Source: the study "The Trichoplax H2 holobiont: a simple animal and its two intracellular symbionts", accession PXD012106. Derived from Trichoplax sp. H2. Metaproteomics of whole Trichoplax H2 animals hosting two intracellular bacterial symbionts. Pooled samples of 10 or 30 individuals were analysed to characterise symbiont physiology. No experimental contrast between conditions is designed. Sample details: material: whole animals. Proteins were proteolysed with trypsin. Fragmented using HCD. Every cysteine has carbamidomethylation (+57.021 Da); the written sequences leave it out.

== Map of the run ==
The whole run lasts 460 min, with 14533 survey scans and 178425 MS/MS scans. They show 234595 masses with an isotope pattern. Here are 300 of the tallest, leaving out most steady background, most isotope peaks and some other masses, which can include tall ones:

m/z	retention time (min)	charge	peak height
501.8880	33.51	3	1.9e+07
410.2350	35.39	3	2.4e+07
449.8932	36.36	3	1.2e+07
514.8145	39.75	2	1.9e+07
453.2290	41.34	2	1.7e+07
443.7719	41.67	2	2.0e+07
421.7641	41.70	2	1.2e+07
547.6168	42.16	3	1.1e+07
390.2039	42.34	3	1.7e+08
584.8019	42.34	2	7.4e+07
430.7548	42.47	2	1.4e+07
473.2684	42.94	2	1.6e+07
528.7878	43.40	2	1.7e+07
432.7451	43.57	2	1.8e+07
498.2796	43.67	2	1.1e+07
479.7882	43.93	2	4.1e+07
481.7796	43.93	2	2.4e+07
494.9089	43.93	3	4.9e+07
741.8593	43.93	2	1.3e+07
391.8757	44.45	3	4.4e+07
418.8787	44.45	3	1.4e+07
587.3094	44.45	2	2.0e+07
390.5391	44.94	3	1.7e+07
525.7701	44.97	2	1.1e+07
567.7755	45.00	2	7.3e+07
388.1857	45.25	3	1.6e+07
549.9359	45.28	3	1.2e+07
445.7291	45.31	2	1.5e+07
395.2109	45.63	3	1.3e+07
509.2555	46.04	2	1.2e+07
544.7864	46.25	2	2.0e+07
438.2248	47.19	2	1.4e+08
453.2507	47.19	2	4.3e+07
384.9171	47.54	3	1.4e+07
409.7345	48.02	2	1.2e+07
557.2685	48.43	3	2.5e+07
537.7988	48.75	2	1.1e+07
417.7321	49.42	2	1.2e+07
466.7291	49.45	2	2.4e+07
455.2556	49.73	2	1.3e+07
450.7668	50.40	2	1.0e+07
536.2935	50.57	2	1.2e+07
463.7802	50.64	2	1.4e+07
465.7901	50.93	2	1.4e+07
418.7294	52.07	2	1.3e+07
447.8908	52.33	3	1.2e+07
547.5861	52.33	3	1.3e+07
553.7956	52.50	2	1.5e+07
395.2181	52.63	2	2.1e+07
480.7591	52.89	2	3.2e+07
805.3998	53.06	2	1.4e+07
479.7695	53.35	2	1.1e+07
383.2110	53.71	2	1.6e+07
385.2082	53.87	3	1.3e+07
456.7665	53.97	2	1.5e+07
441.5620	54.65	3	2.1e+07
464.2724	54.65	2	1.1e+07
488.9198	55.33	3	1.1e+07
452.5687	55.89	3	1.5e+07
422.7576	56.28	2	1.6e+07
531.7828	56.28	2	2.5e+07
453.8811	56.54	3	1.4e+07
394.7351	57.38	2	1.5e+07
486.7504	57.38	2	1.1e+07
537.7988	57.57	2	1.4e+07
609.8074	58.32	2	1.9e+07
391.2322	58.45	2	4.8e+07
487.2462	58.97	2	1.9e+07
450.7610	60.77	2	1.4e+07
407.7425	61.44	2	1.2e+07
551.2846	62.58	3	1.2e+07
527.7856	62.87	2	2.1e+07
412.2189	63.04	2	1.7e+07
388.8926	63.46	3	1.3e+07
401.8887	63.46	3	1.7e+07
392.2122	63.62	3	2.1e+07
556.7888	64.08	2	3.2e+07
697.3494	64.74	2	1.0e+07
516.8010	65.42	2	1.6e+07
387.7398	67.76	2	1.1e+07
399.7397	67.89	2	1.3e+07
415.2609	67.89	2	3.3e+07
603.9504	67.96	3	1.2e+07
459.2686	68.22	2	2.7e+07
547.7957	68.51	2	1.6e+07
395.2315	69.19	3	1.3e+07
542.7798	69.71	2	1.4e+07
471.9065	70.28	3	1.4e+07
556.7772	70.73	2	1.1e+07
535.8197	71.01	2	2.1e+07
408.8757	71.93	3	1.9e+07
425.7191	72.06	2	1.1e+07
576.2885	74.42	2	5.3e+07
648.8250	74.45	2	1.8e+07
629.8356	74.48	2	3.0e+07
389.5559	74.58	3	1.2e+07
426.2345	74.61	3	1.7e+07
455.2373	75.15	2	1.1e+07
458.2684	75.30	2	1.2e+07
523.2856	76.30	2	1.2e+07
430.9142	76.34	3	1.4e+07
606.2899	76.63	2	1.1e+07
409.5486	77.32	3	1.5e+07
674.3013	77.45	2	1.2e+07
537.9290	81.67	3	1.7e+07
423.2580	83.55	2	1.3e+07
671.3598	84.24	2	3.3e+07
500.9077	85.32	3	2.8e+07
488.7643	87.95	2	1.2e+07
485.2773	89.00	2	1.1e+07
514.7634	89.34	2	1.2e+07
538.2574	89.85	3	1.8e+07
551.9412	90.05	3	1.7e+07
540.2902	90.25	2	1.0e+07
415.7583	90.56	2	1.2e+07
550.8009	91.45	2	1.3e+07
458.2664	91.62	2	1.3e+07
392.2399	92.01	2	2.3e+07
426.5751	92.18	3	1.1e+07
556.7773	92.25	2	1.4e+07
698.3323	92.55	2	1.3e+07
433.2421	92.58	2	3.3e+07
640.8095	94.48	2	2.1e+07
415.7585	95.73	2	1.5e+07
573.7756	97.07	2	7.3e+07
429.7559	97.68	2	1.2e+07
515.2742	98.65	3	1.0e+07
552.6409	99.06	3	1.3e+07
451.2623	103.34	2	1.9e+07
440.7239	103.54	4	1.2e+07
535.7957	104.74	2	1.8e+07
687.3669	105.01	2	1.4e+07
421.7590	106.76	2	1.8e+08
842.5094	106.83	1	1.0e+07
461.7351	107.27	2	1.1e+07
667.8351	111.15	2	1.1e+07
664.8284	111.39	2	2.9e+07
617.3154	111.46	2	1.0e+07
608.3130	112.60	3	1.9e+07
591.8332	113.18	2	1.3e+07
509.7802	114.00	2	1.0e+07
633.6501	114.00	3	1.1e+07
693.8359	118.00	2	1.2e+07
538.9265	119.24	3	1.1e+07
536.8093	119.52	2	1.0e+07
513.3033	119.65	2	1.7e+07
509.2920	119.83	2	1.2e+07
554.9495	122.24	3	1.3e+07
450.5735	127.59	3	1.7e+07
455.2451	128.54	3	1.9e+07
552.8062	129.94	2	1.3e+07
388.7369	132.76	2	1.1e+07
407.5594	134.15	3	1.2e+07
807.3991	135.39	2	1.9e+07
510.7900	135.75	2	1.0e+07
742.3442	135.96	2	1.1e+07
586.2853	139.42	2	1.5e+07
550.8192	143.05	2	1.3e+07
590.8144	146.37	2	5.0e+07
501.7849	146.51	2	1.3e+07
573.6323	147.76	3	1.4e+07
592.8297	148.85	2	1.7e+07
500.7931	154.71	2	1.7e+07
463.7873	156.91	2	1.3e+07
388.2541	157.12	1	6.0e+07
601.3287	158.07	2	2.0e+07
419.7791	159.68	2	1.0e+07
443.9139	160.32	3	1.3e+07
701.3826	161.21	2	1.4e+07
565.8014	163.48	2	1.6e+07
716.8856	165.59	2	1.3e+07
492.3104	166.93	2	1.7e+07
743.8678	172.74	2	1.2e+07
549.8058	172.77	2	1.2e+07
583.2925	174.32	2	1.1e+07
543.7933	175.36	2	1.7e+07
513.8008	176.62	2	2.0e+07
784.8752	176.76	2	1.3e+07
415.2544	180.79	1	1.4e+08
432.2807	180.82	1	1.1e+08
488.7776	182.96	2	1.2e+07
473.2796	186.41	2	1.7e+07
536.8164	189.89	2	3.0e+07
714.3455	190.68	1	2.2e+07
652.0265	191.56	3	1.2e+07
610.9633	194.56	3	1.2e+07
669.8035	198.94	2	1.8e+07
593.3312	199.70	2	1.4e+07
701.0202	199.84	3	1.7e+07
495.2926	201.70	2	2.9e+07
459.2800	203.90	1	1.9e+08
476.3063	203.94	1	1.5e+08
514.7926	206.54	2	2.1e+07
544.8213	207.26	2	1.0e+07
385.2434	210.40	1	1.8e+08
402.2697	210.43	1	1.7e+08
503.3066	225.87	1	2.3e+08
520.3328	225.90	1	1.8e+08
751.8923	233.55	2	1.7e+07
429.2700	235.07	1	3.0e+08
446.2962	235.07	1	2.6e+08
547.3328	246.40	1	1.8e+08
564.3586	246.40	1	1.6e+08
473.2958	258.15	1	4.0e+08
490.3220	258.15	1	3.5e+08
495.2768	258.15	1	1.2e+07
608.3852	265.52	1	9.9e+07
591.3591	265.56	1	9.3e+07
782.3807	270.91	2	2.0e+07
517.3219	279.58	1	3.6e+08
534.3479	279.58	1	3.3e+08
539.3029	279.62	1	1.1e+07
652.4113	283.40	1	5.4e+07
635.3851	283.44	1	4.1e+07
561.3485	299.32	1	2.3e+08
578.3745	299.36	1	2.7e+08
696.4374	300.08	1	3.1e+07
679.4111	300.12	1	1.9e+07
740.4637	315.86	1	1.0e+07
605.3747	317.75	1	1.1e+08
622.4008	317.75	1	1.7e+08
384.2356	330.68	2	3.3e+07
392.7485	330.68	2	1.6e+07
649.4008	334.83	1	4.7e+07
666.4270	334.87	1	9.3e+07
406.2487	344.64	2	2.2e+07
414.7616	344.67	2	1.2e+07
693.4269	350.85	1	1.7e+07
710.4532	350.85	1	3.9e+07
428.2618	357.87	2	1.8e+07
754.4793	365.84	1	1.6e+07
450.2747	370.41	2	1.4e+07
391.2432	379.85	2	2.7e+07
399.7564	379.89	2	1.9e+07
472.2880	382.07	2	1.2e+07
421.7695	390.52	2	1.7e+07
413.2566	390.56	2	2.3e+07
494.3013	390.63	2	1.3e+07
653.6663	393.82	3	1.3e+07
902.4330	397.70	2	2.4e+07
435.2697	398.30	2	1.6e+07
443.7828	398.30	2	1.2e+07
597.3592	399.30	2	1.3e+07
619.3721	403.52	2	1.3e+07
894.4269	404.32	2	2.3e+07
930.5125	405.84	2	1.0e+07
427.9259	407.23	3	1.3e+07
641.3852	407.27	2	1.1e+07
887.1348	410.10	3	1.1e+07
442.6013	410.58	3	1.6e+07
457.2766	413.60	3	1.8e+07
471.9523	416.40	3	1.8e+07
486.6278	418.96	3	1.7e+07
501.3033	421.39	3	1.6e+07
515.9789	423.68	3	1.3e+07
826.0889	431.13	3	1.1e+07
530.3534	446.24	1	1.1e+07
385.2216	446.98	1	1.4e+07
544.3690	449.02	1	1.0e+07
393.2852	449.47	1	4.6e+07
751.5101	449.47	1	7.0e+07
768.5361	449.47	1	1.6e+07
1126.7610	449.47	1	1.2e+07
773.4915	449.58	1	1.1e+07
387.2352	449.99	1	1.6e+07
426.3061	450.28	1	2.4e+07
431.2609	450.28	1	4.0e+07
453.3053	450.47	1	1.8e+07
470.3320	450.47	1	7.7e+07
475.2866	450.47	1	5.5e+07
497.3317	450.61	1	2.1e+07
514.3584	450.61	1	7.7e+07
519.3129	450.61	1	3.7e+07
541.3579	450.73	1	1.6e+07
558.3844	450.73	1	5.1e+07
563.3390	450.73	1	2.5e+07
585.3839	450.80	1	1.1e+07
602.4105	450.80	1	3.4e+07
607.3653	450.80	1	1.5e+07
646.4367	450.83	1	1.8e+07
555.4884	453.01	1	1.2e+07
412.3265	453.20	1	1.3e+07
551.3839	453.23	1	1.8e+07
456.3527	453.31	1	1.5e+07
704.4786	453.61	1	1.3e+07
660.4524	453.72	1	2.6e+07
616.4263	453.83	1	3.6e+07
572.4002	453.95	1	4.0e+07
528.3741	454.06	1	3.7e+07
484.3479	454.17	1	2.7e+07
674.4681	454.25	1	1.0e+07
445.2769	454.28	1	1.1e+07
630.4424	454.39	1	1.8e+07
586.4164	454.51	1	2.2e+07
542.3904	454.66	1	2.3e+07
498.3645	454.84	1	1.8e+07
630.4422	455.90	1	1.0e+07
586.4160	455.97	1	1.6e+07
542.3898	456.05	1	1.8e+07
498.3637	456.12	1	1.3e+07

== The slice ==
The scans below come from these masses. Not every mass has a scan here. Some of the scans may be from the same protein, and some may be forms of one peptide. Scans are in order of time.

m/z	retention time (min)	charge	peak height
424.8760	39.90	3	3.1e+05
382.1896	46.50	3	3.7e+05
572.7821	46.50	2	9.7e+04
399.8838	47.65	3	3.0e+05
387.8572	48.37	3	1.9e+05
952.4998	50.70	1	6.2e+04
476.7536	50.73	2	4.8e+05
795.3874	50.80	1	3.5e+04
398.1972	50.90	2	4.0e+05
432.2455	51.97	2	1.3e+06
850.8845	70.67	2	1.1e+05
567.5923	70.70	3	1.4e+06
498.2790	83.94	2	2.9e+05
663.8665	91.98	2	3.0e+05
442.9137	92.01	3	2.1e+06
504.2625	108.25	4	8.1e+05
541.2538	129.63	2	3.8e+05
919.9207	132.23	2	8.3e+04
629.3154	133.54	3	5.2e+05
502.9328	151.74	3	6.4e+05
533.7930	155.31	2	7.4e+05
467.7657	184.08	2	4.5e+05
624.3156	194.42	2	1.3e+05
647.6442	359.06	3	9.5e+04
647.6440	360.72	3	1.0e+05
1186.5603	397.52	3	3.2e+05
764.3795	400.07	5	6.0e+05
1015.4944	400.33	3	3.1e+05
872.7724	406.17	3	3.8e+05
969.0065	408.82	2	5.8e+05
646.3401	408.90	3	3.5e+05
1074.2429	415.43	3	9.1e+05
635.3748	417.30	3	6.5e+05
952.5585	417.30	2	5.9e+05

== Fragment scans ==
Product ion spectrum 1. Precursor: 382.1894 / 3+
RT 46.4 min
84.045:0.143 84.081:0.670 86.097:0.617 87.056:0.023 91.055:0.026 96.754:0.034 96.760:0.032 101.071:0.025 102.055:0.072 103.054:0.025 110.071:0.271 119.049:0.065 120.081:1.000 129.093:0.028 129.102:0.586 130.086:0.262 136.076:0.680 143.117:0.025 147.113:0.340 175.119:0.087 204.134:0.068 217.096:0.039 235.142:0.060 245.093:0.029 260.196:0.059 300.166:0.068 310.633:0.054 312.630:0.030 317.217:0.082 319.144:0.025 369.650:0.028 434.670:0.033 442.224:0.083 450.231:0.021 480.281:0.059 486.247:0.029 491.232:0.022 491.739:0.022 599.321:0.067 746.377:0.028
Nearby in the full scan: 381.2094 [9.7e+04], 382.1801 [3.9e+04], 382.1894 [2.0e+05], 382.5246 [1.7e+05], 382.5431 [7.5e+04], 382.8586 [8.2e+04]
Peak identities: imm(E-H2O) 84.045 | imm(K-NH3) 84.081 | imm(L/I) 86.097 | imm(N) 87.056 | imm(E) 102.055 | imm(H) 110.071 | imm(F) 120.081 | y1-H2O 129.102 | y1-NH3 130.086 | imm(Y) 136.076 | y1 147.113 | b2-NH3 245.093 | y2 260.196 | y3 317.217 | b7-NH3^2 434.670 | y7^2 442.224 | y4 480.281 | y6 746.377
Shortlist:
1) FNHEHYGLK	0.99
Source protein: Flavin-containing monooxygenase (TRIADDRAFT_29160, B3S5B6, Trichoplax adhaerens)

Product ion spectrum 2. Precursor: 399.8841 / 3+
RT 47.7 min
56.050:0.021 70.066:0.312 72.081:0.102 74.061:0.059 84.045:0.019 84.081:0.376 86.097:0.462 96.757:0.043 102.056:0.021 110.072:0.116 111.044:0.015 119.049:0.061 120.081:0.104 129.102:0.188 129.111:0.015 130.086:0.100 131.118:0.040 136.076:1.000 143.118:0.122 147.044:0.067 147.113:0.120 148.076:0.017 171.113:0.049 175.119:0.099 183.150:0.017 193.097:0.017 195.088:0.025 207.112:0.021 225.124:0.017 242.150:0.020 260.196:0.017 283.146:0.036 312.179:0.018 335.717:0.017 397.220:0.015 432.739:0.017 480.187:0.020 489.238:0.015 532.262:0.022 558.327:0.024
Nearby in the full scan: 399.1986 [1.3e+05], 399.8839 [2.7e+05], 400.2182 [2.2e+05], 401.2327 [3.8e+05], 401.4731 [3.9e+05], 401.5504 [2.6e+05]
Peak identities: y1^2 74.061 | imm(K-NH3) 84.081 | imm(L/I) 86.097 | imm(H) 110.072 | y1-H2O 129.102 | y1-NH3 130.086 | imm(Y) 136.076 | internal-GL-CO 143.118 | y1 147.113 | internal-GL 171.113 | a2 193.097 | internal-GLA 242.150 | y2 260.196 | y7^2 397.220 | y8^2 432.739
Shortlist:
1) YGLASHAHTIK	0.90
Source protein: ABC transporter domain-containing protein (TRIADDRAFT_20563, B3RNB5, Trichoplax adhaerens)

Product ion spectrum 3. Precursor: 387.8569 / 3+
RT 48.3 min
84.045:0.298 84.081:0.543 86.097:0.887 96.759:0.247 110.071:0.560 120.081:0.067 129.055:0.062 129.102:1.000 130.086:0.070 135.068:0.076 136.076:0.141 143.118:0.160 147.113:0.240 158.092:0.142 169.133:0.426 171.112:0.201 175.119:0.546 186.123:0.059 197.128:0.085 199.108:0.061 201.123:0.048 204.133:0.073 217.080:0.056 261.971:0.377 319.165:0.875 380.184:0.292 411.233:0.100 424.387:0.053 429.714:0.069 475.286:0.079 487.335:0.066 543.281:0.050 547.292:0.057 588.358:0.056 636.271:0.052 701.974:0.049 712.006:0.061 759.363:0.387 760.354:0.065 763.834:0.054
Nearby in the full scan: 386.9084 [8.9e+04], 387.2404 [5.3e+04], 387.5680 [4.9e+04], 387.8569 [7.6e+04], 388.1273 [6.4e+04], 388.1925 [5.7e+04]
Peak identities: nothing assigned
Shortlist: unidentified

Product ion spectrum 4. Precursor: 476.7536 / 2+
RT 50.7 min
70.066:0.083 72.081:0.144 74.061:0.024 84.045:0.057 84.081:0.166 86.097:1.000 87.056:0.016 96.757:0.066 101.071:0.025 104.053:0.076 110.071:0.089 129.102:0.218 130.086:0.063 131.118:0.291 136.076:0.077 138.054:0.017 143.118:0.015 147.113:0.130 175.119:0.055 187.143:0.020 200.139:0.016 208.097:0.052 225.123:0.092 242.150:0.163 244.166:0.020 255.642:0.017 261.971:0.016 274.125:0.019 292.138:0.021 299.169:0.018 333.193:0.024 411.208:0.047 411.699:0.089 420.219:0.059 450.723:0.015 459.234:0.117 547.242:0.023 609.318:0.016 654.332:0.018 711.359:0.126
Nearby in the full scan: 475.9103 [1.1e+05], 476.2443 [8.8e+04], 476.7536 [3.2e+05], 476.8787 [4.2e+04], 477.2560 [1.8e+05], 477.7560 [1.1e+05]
Peak identities: imm(P) 70.066 | imm(Q-NH3) 84.045 | imm(K-NH3) 84.081 | imm(L/I) 86.097 | imm(Q) 101.071 | imm(H) 110.071 | y1-H2O 129.102 | y1-NH3 130.086 | y1 147.113 | b2-NH3 225.123 | b2 242.150 | internal-GPH 292.138 | b3 299.169 | y2 333.193 | y7-H2O^2 411.208 | y7-NH3^2 411.699 | y3 420.219 | y5 654.332 | y6 711.359
Shortlist:
1) LQGPHSWK	0.99
Source protein: Flavin-containing monooxygenase (TRIADDRAFT_29160, B3S5B6, Trichoplax adhaerens)

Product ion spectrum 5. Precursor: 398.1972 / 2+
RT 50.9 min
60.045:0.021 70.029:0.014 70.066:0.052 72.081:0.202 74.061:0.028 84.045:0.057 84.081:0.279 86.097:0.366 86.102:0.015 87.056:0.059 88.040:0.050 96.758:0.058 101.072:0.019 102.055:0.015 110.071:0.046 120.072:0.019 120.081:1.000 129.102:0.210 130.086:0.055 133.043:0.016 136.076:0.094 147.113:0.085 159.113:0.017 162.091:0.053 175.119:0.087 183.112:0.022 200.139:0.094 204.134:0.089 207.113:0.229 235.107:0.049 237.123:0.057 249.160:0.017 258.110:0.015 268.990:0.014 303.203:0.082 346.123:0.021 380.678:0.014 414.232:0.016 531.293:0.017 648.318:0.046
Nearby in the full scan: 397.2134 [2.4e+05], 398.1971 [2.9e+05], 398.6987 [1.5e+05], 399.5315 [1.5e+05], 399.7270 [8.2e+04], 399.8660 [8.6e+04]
Peak identities: imm(S) 60.045 | imm(V) 72.081 | imm(E-H2O) 84.045 | imm(K-NH3) 84.081 | imm(E) 102.055 | imm(F) 120.081 | y1-H2O 129.102 | y1-NH3 130.086 | y1 147.113 | y2 204.134 | a2 207.113 | b2 235.107 | y3 303.203 | internal-SEE 346.123 | y4-H2O 414.232 | y6 648.318
Shortlist:
1) FSEEVGK	0.98
Source protein: Flavin-containing monooxygenase (TRIADDRAFT_29160, B3S5B6, Trichoplax adhaerens)

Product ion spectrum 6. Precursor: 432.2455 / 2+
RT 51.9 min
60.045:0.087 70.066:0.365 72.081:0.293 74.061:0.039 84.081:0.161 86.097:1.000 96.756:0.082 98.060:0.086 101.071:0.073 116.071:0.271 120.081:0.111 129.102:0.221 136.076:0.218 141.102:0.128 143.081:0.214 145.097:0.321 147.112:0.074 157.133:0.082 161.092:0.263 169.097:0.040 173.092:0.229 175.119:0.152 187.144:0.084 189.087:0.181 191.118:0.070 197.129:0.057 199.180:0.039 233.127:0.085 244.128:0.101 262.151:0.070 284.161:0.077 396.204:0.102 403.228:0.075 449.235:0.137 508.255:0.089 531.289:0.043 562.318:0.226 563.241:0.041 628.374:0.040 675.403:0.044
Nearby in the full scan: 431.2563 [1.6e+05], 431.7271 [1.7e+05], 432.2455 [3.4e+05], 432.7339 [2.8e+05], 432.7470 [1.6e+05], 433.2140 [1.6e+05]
Peak identities: a1 60.045 | imm(T) 74.061 | imm(K-NH3) 84.081 | imm(L/I) 86.097 | y1-H2O 129.102 | y1 147.112 | a2 161.092 | b2 189.087 | b3-H2O 284.161 | y4 449.235 | y5 562.318 | y6 675.403
Shortlist:
1) STIINTSK	0.99
Source protein: Flavin-containing monooxygenase (TRIADDRAFT_29160, B3S5B6, Trichoplax adhaerens)

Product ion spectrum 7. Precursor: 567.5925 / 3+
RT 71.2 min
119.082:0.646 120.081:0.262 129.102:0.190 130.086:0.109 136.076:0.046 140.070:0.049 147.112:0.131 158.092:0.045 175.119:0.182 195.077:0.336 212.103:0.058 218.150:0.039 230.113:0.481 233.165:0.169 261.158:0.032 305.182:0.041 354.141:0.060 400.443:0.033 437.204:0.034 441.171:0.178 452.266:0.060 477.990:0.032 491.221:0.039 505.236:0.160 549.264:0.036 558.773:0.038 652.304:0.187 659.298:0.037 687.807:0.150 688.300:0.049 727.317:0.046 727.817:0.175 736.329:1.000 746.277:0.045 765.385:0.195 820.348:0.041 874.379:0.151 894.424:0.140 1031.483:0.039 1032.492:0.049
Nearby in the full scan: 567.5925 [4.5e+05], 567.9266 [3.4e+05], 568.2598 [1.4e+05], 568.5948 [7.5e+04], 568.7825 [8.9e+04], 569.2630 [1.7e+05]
Peak identities: imm(F) 120.081 | y1-NH3 158.092 | y1 175.119 | b2-H2O 212.103 | b2 230.113 | internal-IF-CO 233.165 | internal-IF 261.158 | internal-PGGND 441.171 | y13^3 491.221 | y4 505.236 | y5 652.304 | y11^2 659.298 | y12^2 687.807 | y13-H2O^2 727.317 | y13-NH3^2 727.817 | y13^2 736.329 | y6 765.385 | y7 894.424 | y8 1031.483 | y8+i 1032.492
Shortlist:
1) TQPGGNDHEIFNSER	0.99
Source protein: Phosphomannomutase (TRIADDRAFT_52968, B3RMY2, Trichoplax adhaerens)

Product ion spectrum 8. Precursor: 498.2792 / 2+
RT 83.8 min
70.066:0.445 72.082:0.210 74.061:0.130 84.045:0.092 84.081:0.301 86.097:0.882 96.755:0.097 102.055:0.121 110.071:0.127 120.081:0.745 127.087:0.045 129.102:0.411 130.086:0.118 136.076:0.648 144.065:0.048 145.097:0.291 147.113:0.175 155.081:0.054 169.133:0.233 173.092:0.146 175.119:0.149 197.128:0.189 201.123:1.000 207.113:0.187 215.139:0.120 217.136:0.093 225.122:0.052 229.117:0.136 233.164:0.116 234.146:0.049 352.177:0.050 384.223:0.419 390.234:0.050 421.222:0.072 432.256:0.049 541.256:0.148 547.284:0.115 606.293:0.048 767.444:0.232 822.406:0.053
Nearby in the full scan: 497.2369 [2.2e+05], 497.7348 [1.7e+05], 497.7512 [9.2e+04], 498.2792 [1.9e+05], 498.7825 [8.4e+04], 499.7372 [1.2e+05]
Peak identities: imm(P) 70.066 | imm(V) 72.082 | imm(K-NH3) 84.081 | imm(L/I) 86.097 | imm(H) 110.071 | y1-H2O 129.102 | y1-NH3 130.086 | y1 147.113 | a2 201.123 | y4-NH3^2 215.139 | b2 229.117 | y2 234.146 | y7^2 384.223 | internal-PSHV 421.222 | y8-NH3^2 432.256 | y7 767.444
Shortlist:
1) DIPSHVLSK	0.90
Source protein: Elongin-C (TRIADDRAFT_37956, B3S185, Trichoplax adhaerens)

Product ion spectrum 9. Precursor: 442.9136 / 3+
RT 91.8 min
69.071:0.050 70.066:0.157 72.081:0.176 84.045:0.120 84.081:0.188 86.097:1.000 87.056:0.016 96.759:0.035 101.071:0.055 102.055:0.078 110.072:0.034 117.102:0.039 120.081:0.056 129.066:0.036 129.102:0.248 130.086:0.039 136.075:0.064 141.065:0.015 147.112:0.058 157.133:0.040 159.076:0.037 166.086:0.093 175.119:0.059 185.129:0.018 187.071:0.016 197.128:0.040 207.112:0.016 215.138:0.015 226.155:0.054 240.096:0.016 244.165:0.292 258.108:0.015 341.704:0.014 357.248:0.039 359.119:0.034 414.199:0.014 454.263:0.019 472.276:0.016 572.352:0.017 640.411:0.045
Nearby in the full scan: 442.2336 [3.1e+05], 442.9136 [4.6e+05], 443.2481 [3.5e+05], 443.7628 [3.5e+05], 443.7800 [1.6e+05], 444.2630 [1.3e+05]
Peak identities: imm(P) 70.066 | imm(E-H2O) 84.045 | imm(K-NH3) 84.081 | imm(L/I) 86.097 | imm(Q) 101.071 | imm(E) 102.055 | y1-H2O 129.102 | y1-NH3 130.086 | y1 147.112 | internal-GE-CO 159.076 | internal-GE 187.071 | y2-H2O 226.155 | internal-EQ-H2O 240.096 | y2 244.165 | internal-EQ 258.108 | y3 357.248 | internal-GGED 359.119 | y4-H2O 454.263 | y4 472.276
Shortlist:
1) IKEQLGGEDIPK	0.90
Source protein: Phosphomannomutase (TRIADDRAFT_52968, B3RMY2, Trichoplax adhaerens)

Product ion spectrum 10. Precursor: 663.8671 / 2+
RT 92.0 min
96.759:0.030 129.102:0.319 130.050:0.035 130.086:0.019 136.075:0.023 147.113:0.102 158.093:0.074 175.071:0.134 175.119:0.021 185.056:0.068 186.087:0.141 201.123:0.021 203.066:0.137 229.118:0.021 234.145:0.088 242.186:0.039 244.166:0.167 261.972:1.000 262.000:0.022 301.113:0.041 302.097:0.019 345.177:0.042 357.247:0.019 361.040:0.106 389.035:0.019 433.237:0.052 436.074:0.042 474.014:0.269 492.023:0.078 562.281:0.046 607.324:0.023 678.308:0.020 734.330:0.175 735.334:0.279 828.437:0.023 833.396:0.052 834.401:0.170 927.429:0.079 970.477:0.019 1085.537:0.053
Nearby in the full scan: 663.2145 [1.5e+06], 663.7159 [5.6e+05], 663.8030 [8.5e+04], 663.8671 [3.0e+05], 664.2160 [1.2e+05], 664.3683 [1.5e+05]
Same neutral mass as scan 9, at another charge and at about the same time. The peaks in common include scan 9's y1, y2 and y3.
Peak identities: y1-H2O 129.102 | y1-NH3 130.086 | y1 147.113 | b2 242.186 | y2 244.166 | y3 357.247 | y11^2 607.324 | y8 828.437 | b9 970.477 | y10 1085.537
Shortlist:
1) IKEQLGGEDIPK	0.90
Source protein: Phosphomannomutase (TRIADDRAFT_52968, B3RMY2, Trichoplax adhaerens)

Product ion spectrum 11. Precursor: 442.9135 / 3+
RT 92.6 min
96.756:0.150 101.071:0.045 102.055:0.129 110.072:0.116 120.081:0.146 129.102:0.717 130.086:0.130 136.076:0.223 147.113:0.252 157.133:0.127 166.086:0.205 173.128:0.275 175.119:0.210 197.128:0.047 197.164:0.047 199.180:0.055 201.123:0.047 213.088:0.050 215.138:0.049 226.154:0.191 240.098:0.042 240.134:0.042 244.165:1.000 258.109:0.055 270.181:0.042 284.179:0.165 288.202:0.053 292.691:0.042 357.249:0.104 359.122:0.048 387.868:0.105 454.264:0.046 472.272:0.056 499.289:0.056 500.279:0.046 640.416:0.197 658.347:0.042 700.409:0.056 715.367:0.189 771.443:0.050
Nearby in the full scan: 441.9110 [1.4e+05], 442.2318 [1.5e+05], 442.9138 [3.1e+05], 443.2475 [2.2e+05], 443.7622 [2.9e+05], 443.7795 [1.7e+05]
Same precursor as scan 9. Shared peaks include scan 9's y1, y2, y3 and y4.
Peak identities: imm(Q) 101.071 | imm(E) 102.055 | y1-H2O 129.102 | y1-NH3 130.086 | y1 147.113 | y2-H2O 226.154 | y2 244.165 | y3 357.249 | internal-GGED 359.122 | y4-H2O 454.264 | y4 472.272 | b4 499.289 | y6 658.347 | y7 715.367
Shortlist:
1) IKEQLGGEDIPK	0.99
Source protein: Phosphomannomutase (TRIADDRAFT_52968, B3RMY2, Trichoplax adhaerens)

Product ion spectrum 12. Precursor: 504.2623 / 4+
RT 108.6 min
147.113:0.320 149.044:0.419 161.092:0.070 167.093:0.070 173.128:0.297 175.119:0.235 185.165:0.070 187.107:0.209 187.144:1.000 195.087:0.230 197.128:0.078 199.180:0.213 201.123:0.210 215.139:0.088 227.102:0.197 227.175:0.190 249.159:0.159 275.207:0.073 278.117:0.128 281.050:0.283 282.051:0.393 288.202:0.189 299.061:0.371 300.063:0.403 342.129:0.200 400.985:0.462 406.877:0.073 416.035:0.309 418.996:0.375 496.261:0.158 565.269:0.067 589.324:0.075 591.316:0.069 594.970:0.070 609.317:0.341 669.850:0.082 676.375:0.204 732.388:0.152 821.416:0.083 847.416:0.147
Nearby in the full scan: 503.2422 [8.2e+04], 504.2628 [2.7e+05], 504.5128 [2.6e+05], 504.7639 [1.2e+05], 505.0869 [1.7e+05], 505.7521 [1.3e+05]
Peak identities: y1 147.113 | a2 187.144 | b2-H2O 197.128 | b2 215.139 | y2 275.207 | internal-PED 342.129 | y8^2 496.261 | b6-H2O 591.316 | y10^2 609.317 | y5 676.375
Shortlist:
1) TIGHTVTSPEDTVCQLKK	0.90
Source protein: Phosphomannomutase (TRIADDRAFT_52968, B3RMY2, Trichoplax adhaerens)

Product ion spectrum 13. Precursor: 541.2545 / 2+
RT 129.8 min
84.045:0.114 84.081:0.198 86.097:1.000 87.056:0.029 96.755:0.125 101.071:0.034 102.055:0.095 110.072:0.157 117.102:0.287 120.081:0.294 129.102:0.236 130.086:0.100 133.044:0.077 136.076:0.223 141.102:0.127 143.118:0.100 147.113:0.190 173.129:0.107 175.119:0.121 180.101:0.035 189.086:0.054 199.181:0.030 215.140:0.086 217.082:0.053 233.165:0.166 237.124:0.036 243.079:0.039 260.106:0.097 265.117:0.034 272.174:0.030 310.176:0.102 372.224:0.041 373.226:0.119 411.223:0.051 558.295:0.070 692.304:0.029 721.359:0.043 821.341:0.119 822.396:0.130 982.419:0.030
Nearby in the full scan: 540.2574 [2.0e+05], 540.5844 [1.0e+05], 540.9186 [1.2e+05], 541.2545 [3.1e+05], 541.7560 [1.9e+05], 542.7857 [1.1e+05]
Peak identities: imm(K-NH3) 84.081 | imm(F) 120.081 | y1-H2O 129.102 | y1-NH3 130.086 | imm(C(cam)) 133.044 | imm(Y) 136.076 | y1 147.113 | b2 260.106 | y2 310.176 | y3 411.223 | y4 558.295 | y5 721.359 | y6 822.396 | y7 982.419
Shortlist:
1) VCTYFTYK	0.99
Source protein: Elongin-C (TRIADDRAFT_37956, B3S185, Trichoplax adhaerens)

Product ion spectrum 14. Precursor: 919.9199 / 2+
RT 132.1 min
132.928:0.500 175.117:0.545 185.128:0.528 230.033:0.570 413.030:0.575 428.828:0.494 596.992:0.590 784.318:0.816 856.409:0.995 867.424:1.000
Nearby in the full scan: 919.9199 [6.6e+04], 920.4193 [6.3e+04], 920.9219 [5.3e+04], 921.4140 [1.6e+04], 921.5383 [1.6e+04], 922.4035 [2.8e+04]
Peak identities: y1 175.117 | b2 185.128 | y6 784.318
Shortlist:
1) AIESVDNNVINSM[+15.9949]CTR	0.60
Source protein: Flavin-containing monooxygenase (TRIADDRAFT_29160, B3S5B6, Trichoplax adhaerens), if the peptide is right

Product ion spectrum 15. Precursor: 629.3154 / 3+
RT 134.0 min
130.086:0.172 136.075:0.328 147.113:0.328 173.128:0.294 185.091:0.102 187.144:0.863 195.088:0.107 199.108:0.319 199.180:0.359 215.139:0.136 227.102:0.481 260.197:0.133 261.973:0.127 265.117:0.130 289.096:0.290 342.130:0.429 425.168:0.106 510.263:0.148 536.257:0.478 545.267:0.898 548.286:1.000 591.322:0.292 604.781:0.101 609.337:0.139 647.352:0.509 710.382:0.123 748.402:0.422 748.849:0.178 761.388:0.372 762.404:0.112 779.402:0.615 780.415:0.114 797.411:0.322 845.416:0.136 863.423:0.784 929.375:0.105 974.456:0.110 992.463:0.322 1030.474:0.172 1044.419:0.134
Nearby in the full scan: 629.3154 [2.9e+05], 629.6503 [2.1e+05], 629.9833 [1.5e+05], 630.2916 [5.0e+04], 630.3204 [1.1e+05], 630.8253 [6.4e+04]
Relative to scan 12, this peptide measures about 128.10 Da lighter. The peaks in common include that scan's b2 and y1. Shifted by that mass, divided by the ion's charge: scan 12's y5 to 548.286 (y4 here), y10^2 to 545.267 (y9^2 here).
Peak identities: y1-NH3 130.086 | y1 147.113 | internal-SP 185.091 | a2 187.144 | internal-GH 195.088 | internal-PE-CO 199.108 | b2 215.139 | internal-PE 227.102 | y2 260.197 | internal-CQ 289.096 | internal-PED 342.130 | b5 510.263 | y9-H2O^2 536.257 | y9^2 545.267 | y4 548.286 | b6-H2O 591.322 | b6 609.337 | y5 647.352 | b7 710.382 | y6 748.402 | b8-H2O 779.402 | b8 797.411 | y7-H2O 845.416 | y7 863.423 | y8-H2O 974.456 | y8 992.463
Shortlist:
1) TIGHTVTSPEDTVCQLK	0.99
Source protein: Phosphomannomutase (TRIADDRAFT_52968, B3RMY2, Trichoplax adhaerens)

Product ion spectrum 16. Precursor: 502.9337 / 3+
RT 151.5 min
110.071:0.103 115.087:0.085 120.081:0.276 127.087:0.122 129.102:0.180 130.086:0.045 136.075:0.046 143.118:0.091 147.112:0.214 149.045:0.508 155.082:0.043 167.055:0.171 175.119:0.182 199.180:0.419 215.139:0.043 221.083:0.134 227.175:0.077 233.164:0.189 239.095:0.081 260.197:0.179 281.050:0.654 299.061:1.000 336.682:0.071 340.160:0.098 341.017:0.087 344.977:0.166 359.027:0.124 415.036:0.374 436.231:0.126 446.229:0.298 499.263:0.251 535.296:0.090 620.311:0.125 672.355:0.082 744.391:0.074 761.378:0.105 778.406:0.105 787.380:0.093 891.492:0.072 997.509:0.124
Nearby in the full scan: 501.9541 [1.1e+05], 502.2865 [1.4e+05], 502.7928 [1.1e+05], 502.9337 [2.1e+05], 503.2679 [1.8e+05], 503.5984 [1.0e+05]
Peak identities: imm(H) 110.071 | imm(F) 120.081 | a2 143.118 | y1 175.119 | y5^2 336.682 | internal-PGGQ 340.160 | y3 436.231 | y12^3 446.229 | y8^2 499.263 | y4 535.296 | y11^2 620.311 | y5 672.355 | y6 787.380 | y8 997.509
Shortlist:
1) LGPGGQPIDHVFNR	0.99
Source protein: Flavin-containing monooxygenase (TRIADDRAFT_29160, B3S5B6, Trichoplax adhaerens)

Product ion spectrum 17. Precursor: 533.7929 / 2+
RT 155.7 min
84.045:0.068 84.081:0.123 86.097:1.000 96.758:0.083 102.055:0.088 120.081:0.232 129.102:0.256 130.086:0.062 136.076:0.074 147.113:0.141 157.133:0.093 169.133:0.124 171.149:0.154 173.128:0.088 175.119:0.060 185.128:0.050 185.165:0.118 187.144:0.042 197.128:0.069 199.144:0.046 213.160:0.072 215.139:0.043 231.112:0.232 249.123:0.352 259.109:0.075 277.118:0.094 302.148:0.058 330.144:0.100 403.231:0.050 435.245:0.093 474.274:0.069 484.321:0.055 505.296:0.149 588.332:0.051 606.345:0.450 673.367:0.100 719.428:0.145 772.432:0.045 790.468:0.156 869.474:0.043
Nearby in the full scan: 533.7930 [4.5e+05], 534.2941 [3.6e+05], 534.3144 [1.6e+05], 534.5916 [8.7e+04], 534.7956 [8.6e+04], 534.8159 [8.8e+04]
Peak identities: imm(E-H2O) 84.045 | imm(K-NH3) 84.081 | imm(L/I) 86.097 | a1 102.055 | imm(F) 120.081 | y1-H2O 129.102 | y1-NH3 130.086 | y1 147.113 | internal-AL-CO 157.133 | internal-AL 185.128 | internal-LT-CO 187.144 | internal-LT-H2O 197.128 | internal-LT 215.139 | a2 249.123 | b2-H2O 259.109 | b2 277.118 | b3-H2O 330.144 | y5 505.296 | y6-H2O 588.332 | y6 606.345 | y7 719.428 | y8 790.468
Shortlist:
1) EFALTSGTIK	0.99
Source protein: Elongin-C (TRIADDRAFT_37956, B3S185, Trichoplax adhaerens)

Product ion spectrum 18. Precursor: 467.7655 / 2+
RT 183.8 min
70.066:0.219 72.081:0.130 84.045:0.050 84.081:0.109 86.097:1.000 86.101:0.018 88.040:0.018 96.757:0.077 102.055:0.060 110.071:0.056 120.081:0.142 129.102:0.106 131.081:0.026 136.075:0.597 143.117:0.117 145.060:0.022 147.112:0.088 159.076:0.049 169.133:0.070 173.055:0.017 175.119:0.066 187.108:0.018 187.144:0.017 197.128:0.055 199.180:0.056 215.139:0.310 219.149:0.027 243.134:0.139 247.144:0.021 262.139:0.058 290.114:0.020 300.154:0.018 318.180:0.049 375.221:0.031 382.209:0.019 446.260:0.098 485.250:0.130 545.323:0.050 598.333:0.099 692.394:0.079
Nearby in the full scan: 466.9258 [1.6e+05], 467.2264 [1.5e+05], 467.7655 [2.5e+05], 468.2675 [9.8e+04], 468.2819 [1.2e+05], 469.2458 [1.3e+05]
Peak identities: imm(V) 72.081 | imm(E-H2O) 84.045 | imm(K-NH3) 84.081 | imm(L/I) 86.097 | imm(D) 88.040 | imm(E) 102.055 | imm(F) 120.081 | y1-H2O 129.102 | y1 147.112 | a2 215.139 | internal-FV-CO 219.149 | b2 243.134 | internal-FV 247.144 | y2 262.139 | internal-ALD 300.154 | internal-FVA 318.180 | y3 375.221 | y4 446.260 | y5 545.323 | y6 692.394
Shortlist:
1) LEFVALDK	0.99
Source protein: Phosphomannomutase (TRIADDRAFT_52968, B3RMY2, Trichoplax adhaerens)

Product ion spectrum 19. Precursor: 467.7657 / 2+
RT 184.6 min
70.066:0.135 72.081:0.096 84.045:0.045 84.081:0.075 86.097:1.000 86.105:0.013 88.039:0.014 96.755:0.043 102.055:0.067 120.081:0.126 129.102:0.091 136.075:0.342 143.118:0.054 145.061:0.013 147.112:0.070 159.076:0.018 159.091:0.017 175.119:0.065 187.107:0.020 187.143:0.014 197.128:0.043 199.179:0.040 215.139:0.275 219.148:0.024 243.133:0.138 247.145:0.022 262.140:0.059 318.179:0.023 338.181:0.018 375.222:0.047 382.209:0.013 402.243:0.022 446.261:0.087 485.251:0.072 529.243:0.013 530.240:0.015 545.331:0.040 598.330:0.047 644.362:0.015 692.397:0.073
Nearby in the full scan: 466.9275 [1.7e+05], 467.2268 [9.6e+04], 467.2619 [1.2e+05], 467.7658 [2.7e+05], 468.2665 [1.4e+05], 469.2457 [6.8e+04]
The same precursor as scan 18. The peaks in common include scan 18's b2, y1, y2, y3, y4, y5 and y6.
Peak identities: imm(V) 72.081 | imm(E-H2O) 84.045 | imm(K-NH3) 84.081 | imm(L/I) 86.097 | imm(D) 88.039 | imm(E) 102.055 | imm(F) 120.081 | y1-H2O 129.102 | y1 147.112 | a2 215.139 | internal-FV-CO 219.148 | b2 243.133 | internal-FV 247.145 | y2 262.140 | internal-FVA 318.179 | y3 375.222 | y4 446.261 | y5 545.331 | y6 692.397
Shortlist:
1) LEFVALDK	0.99
Source protein: Phosphomannomutase (TRIADDRAFT_52968, B3RMY2, Trichoplax adhaerens)

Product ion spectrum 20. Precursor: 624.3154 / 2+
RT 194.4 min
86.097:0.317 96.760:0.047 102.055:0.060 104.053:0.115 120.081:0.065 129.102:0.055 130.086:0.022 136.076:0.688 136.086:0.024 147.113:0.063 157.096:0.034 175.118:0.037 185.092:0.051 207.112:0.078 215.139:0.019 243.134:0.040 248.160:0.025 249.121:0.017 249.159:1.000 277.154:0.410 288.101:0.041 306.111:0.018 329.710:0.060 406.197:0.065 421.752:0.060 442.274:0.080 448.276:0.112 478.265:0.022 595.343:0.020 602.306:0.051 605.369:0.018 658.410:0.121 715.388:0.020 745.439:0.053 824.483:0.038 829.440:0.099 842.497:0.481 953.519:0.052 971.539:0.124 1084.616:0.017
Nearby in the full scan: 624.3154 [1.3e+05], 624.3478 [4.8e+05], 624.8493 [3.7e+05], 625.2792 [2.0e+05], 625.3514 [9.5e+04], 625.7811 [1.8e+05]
Peak identities: imm(L/I) 86.097 | imm(M) 104.053 | y1 175.118 | b3-H2O 288.101 | b3 306.111 | y4 442.274 | y5 602.306 | y6 715.388 | y7 829.440
Shortlist:
1) SSMINLCPIGR	0.99
Source protein: Phosphomannomutase (TRIADDRAFT_52968, B3RMY2, Trichoplax adhaerens)
Probable second peptide in the scan: YLEPSPISLTK, charge 2, m/z 624.35; its peaks: y1 147.113 | y2 248.160 | b2 277.154 | b3 406.197 | y4 448.276 | y6 658.410 | y7 745.439 | y8 842.497 | y9 971.539 | y10 1084.616

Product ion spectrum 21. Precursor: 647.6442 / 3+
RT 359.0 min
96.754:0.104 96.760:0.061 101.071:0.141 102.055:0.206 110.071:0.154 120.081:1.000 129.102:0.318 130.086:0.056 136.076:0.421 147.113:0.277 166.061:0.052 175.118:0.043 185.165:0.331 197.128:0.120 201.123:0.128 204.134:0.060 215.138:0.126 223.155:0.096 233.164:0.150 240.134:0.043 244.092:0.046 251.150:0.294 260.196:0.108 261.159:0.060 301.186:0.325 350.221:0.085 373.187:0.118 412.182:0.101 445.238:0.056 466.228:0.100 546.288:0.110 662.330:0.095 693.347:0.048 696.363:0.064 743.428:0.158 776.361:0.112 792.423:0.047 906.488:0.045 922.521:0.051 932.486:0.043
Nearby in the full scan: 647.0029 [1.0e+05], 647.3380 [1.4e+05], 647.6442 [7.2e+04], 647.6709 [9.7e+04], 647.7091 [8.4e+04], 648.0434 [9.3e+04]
Peak identities: imm(Q) 101.071 | imm(E) 102.055 | imm(H) 110.071 | imm(F) 120.081 | y1-H2O 129.102 | y1-NH3 130.086 | imm(Y) 136.076 | y1 147.113 | a2 223.155 | internal-NE 244.092 | b2 251.150 | internal-PANE 412.182 | y4 466.228 | b6 662.330 | y6 776.361
Shortlist:
1) HIPANEFDQIYFFGDK	0.90
Source protein: Phosphomannomutase (TRIADDRAFT_52968, B3RMY2, Trichoplax adhaerens)

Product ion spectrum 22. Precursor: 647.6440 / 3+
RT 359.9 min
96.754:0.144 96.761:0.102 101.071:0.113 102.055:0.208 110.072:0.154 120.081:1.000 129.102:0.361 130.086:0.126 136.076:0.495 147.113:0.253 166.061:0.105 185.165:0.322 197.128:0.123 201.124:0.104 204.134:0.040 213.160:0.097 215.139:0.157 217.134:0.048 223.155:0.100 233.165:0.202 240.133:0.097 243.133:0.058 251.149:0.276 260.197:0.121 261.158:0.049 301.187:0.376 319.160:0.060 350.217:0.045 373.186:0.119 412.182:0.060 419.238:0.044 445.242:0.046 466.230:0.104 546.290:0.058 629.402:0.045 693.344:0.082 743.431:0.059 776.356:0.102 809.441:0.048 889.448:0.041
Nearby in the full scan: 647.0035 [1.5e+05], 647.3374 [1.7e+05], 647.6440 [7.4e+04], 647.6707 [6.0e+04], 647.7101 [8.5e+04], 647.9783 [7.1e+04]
Same precursor as scan 21. The peaks in common include scan 21's b2, y1, y4 and y6.
Peak identities: imm(Q) 101.071 | imm(E) 102.055 | imm(H) 110.072 | imm(F) 120.081 | y1-H2O 129.102 | y1-NH3 130.086 | imm(Y) 136.076 | y1 147.113 | a2 223.155 | b2 251.149 | y3 319.160 | internal-PANE 412.182 | b4 419.238 | y4 466.230 | y6 776.356 | y7 889.448
Shortlist:
1) HIPANEFDQIYFFGDK	0.90
Source protein: Phosphomannomutase (TRIADDRAFT_52968, B3RMY2, Trichoplax adhaerens)

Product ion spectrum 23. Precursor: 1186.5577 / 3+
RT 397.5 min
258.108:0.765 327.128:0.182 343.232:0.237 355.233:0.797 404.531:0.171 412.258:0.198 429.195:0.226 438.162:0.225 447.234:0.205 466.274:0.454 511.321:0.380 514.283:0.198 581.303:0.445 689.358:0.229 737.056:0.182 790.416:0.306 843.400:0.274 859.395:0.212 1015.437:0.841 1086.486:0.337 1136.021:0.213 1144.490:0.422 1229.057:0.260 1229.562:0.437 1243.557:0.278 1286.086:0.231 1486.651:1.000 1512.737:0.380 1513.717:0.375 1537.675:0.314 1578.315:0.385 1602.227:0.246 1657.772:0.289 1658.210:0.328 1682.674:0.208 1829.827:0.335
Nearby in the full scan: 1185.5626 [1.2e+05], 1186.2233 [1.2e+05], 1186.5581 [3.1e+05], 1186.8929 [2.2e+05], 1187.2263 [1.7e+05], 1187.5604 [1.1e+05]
Peak identities: internal-QE 258.108 | b3 355.233 | y3 466.274 | y4 581.303 | y6 843.400 | b7 859.395 | y8 1015.437 | y18^2 1086.486 | y19^2 1136.021 | y9 1144.490 | y20^2 1229.057 | y20^2+i 1229.562 | y10 1243.557 | y12 1486.651
Shortlist:
1) LIQETNCQLWVVEDQTINEVEGDFDDYKR as its M+1 isotope	0.85
Source protein: ABC transporter domain-containing protein (TRIADDRAFT_20563, B3RNB5, Trichoplax adhaerens)

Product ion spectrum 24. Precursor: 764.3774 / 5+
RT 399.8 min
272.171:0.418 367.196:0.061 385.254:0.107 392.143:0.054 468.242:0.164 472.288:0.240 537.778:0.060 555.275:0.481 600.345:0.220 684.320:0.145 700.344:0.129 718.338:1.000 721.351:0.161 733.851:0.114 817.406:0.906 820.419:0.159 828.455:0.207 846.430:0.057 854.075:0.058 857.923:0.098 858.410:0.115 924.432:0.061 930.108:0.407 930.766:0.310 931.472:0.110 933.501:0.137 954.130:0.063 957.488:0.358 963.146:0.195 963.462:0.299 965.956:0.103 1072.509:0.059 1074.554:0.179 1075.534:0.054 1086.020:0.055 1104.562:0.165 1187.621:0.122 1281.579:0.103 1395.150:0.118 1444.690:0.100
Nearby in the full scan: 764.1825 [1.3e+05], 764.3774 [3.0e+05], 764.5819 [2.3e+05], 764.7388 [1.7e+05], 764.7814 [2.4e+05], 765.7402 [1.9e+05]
Peak identities: y3 367.196 | y4 468.242 | y5 555.275 | b12^2 684.320 | y6-H2O 700.344 | y6 718.338 | b13^2 733.851 | y7 817.406 | b23^3 854.075 | b15^2 857.923 | b25^3 930.108 | b26^3 963.146 | b17^2 965.956 | b20-NH3^2 1086.020
Shortlist:
1) VKDNVESLTEHDVTFTDGTVEKDIDVIVYSTGYK as its M+1 isotope	0.70
2) VKDN[+0.9840]VESLTEHDVTFTDGTVEKDIDVIVYSTGYK	0.15
Source protein: Flavin-containing monooxygenase (TRIADDRAFT_29160, B3S5B6, Trichoplax adhaerens)

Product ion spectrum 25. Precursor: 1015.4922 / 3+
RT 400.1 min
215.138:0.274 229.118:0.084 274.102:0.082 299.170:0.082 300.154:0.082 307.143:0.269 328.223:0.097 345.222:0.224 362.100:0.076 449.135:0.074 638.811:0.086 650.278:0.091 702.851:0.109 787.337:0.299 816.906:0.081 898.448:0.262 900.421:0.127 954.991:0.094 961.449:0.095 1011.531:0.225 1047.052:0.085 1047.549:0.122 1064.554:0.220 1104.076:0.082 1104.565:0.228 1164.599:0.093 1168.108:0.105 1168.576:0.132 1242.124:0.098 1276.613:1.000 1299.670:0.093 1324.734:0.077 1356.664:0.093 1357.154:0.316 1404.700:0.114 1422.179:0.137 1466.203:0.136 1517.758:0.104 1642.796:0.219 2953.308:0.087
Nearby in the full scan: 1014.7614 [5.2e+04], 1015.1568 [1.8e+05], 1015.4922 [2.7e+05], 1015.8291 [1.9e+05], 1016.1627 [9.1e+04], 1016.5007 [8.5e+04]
Peak identities: b2 215.138 | y2 307.143 | b3 328.223 | y5 650.278 | y6 787.337 | y7 900.421 | b10-NH3 1047.549 | b12 1324.734
Shortlist:
1) TLLVVSHDQAFLDDVCTDIIHLDDCK as its M+2 isotope	0.90
Source protein: ABC transporter domain-containing protein (TRIADDRAFT_20563, B3RNB5, Trichoplax adhaerens)

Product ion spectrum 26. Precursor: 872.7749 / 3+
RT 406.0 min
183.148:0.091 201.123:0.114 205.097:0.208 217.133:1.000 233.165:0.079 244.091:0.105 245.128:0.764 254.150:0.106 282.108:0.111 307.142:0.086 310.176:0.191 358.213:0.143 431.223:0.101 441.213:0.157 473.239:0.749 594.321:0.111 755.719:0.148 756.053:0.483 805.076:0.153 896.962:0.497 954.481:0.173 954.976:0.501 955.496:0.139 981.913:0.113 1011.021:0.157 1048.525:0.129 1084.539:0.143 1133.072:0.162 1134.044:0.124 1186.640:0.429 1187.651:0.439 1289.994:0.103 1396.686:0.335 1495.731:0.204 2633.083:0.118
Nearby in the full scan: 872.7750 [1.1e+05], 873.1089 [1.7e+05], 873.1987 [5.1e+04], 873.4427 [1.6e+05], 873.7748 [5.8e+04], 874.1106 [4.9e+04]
Peak identities: b2 205.097 | y2 310.176 | internal-PFL 358.213 | internal-PFLD 473.239 | y19^3 755.719 | y15^2 896.962 | y16^2 954.481 | y17^2 1011.021 | y18^2 1084.539 | y19^2 1133.072 | y11 1396.686 | y12 1495.731
Shortlist:
1) FGFPFLDPSIVEVVENKCDLYK	0.90
Source protein: Flavin-containing monooxygenase (TRIADDRAFT_29160, B3S5B6, Trichoplax adhaerens)

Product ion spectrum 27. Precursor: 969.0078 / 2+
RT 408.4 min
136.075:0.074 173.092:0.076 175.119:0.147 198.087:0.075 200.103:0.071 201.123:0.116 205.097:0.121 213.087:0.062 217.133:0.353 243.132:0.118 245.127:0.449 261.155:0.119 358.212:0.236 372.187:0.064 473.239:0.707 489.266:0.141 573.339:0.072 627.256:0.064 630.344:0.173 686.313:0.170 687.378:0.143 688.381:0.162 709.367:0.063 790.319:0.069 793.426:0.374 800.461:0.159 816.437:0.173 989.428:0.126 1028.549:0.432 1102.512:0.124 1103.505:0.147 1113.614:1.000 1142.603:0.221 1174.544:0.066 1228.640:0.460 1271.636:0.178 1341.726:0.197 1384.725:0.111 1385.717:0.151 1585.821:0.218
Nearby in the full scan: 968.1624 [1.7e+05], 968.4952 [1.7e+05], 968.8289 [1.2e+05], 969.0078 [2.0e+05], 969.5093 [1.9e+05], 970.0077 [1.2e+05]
Against scan 26, this peptide measures about 679.30 Da lighter. Recurring here: that scan's b2. Moved by the same mass, divided by the ion's charge: scan 26's y12 to 816.437 (y7 here), y19^2 to 793.426 (y14^2 here).
Peak identities: b2 205.097 | y2 261.155 | internal-PFL 358.212 | y3-H2O 372.187 | internal-PFLD 473.239 | y4 489.266 | b6 709.367 | y14^2 793.426 | y7 816.437 | y10 1113.614 | y11 1228.640 | y12 1341.726
Shortlist:
1) FGFPFLDPSIVEVVENK	0.99
Source protein: Flavin-containing monooxygenase (TRIADDRAFT_29160, B3S5B6, Trichoplax adhaerens)

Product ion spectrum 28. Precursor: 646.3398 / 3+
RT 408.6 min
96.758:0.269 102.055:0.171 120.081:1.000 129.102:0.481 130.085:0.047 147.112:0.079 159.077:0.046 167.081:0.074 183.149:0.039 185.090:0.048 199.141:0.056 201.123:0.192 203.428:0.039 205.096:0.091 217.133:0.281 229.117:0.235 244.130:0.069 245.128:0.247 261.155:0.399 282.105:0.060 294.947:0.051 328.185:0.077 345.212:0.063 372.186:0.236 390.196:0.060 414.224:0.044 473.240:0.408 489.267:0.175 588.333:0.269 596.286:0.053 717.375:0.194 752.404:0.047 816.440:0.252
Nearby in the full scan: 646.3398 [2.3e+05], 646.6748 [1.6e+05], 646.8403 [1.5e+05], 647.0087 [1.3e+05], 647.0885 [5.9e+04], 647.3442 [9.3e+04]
The same neutral mass as scan 27, in a different charge state and at about the same time. The peaks in common include scan 27's b2, y2, y4 and y7.
Peak identities: imm(E) 102.055 | imm(F) 120.081 | y1-H2O 129.102 | y1-NH3 130.085 | y1 147.112 | internal-PS-H2O 167.081 | internal-PS 185.090 | internal-SI 201.123 | b2 205.096 | internal-FP-CO 217.133 | internal-LD 229.117 | y2-NH3 244.130 | internal-FP 245.128 | y2 261.155 | internal-VEV 328.185 | y3-H2O 372.186 | y3 390.196 | internal-PFLD 473.240 | y4 489.267 | y5 588.333 | b5 596.286 | y6 717.375 | y7 816.440
Shortlist:
1) FGFPFLDPSIVEVVENK	0.99
Source protein: Flavin-containing monooxygenase (TRIADDRAFT_29160, B3S5B6, Trichoplax adhaerens)

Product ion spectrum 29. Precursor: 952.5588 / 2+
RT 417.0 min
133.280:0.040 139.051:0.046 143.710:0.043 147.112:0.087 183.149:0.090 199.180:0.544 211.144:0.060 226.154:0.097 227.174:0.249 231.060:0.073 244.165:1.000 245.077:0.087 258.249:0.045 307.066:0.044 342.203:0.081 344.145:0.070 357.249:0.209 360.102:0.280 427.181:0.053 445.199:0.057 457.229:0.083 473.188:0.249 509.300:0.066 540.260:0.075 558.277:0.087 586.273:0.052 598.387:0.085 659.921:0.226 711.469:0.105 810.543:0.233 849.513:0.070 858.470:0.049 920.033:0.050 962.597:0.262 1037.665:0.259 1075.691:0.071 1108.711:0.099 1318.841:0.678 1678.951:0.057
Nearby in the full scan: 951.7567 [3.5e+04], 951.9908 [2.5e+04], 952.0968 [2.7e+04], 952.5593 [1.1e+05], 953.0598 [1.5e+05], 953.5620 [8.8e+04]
Peak identities: y1 147.112 | internal-PL-CO 183.149 | a2 199.180 | internal-PL 211.144 | y2-H2O 226.154 | b2 227.174 | internal-DD 231.060 | y2 244.165 | internal-DE 245.077 | b3 342.203 | internal-LDD 344.145 | y3 357.249 | internal-DDE 360.102 | b4 457.229 | internal-LDDE 473.188 | a5 558.277 | b5 586.273 | y5 598.387 | y12^2 659.921 | y6 711.469 | y7 810.543 | y9 1037.665 | y10 1108.711 | y12 1318.841
Shortlist:
1) LLDDEPLANIVLQIIPK	0.99
Source protein: MICOS complex subunit MIC60 (TRIADDRAFT_28229, B3S3B5, Trichoplax adhaerens)

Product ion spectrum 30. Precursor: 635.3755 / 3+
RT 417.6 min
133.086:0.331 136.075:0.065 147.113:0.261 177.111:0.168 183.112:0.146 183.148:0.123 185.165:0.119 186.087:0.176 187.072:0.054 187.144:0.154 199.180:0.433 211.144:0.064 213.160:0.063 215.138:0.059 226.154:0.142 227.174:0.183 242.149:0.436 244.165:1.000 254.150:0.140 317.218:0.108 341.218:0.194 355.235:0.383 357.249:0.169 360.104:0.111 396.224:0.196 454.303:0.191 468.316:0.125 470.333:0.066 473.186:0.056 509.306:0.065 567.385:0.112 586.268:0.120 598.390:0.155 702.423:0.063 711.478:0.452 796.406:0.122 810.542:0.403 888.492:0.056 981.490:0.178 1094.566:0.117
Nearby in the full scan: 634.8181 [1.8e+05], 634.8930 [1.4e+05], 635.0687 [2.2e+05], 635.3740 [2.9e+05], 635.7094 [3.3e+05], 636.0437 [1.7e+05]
Same neutral mass as scan 29, at another charge. Recurring here: that scan's b2, b5, y1, y2, y3, y5, y6 and y7.
Peak identities: y1 147.113 | internal-PL-CO 183.148 | internal-IV-CO 185.165 | internal-AN 186.087 | a2 199.180 | internal-PL 211.144 | internal-IV 213.160 | y2-H2O 226.154 | b2 227.174 | internal-LQ 242.149 | y2 244.165 | internal-VLQ 341.218 | internal-LQI 355.235 | y3 357.249 | internal-DDE 360.104 | internal-PLAN 396.224 | internal-IVLQ 454.303 | internal-LQII 468.316 | y4 470.333 | internal-LDDE 473.186 | internal-PLANI 509.306 | b5 586.268 | y5 598.390 | y6 711.478 | b7 796.406 | y7 810.542 | b9 981.490 | b10 1094.566
Shortlist:
1) LLDDEPLANIVLQIIPK	0.99
Source protein: MICOS complex subunit MIC60 (TRIADDRAFT_28229, B3S3B5, Trichoplax adhaerens)

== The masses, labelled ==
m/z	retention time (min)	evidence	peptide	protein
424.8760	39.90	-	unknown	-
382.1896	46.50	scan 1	FNHEHYGLK	Flavin-containing monooxygenase (B3S5B6)
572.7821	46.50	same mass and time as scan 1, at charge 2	FNHEHYGLK	Flavin-containing monooxygenase (B3S5B6)
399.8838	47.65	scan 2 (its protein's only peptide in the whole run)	YGLASHAHTIK	ABC transporter domain-containing protein (B3RNB5) (rests on one peptide)
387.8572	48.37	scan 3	unknown	-
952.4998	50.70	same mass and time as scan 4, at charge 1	LQGPHSWK	Flavin-containing monooxygenase (B3S5B6)
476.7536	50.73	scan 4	LQGPHSWK	Flavin-containing monooxygenase (B3S5B6)
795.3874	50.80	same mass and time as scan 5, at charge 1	FSEEVGK	Flavin-containing monooxygenase (B3S5B6)
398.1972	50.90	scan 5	FSEEVGK	Flavin-containing monooxygenase (B3S5B6)
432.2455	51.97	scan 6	STIINTSK	Flavin-containing monooxygenase (B3S5B6)
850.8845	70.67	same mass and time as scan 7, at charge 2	TQPGGNDHEIFNSER	Phosphomannomutase (B3RMY2)
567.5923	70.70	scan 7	TQPGGNDHEIFNSER	Phosphomannomutase (B3RMY2)
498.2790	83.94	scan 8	DIPSHVLSK	Elongin-C (B3S185)
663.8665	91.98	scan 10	IKEQLGGEDIPK	Phosphomannomutase (B3RMY2)
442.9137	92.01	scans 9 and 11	IKEQLGGEDIPK	Phosphomannomutase (B3RMY2)
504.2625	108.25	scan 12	TIGHTVTSPEDTVCQLKK	Phosphomannomutase (B3RMY2)
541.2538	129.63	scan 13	VCTYFTYK	Elongin-C (B3S185)
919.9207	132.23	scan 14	AIESVDNNVINSM[+15.9949]CTR (uncertain)	Flavin-containing monooxygenase (B3S5B6), if the peptide is right
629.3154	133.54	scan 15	TIGHTVTSPEDTVCQLK	Phosphomannomutase (B3RMY2)
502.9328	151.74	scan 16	LGPGGQPIDHVFNR	Flavin-containing monooxygenase (B3S5B6)
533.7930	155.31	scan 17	EFALTSGTIK	Elongin-C (B3S185)
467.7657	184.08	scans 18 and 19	LEFVALDK	Phosphomannomutase (B3RMY2)
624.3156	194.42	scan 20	SSMINLCPIGR	Phosphomannomutase (B3RMY2)
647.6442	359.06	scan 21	HIPANEFDQIYFFGDK	Phosphomannomutase (B3RMY2)
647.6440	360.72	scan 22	HIPANEFDQIYFFGDK	Phosphomannomutase (B3RMY2)
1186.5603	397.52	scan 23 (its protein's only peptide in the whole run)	LIQETNCQLWVVEDQTINEVEGDFDDYKR as its M+1 isotope	ABC transporter domain-containing protein (B3RNB5) (rests on one peptide)
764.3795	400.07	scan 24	VKDNVESLTEHDVTFTDGTVEKDIDVIVYSTGYK as its M+1 isotope (uncertain)	Flavin-containing monooxygenase (B3S5B6)
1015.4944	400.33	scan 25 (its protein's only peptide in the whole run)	TLLVVSHDQAFLDDVCTDIIHLDDCK as its M+2 isotope	ABC transporter domain-containing protein (B3RNB5) (rests on one peptide)
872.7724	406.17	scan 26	FGFPFLDPSIVEVVENKCDLYK	Flavin-containing monooxygenase (B3S5B6)
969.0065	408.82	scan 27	FGFPFLDPSIVEVVENK	Flavin-containing monooxygenase (B3S5B6)
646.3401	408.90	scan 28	FGFPFLDPSIVEVVENK	Flavin-containing monooxygenase (B3S5B6)
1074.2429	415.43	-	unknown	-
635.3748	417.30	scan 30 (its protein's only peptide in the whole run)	LLDDEPLANIVLQIIPK	MICOS complex subunit MIC60 (B3S3B5) (rests on one peptide)
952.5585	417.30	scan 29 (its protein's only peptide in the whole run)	LLDDEPLANIVLQIIPK	MICOS complex subunit MIC60 (B3S3B5) (rests on one peptide)

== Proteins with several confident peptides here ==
- Scans 1, 4, 5, 6, 16, 24, 26, 27 and 28: 8 peptides of Flavin-containing monooxygenase (TRIADDRAFT_29160, B3S5B6, Trichoplax adhaerens). These scans cover residues 41-47, 54-61, 222-235, 258-266, 293-348 and 469-476 of its 540 residues. Scan 14 may belong here too.
- Scans 2, 23 and 25: 3 peptides of ABC transporter domain-containing protein (TRIADDRAFT_20563, B3RNB5, Trichoplax adhaerens). These scans cover residues 218-243, 452-462 and 524-552 of its 565 residues.
- Scans 7, 9, 10, 11, 12, 15, 18, 19, 20, 21 and 22: 7 peptides of Phosphomannomutase (TRIADDRAFT_52968, B3RMY2, Trichoplax adhaerens). These scans cover residues 50-61, 123-133, 141-148 and 194-242 of its 248 residues.
- Scans 8, 13 and 17: 3 peptides of Elongin-C (TRIADDRAFT_37956, B3S185, Trichoplax adhaerens). These scans cover residues 40-49 and 70-86 of its 118 residues.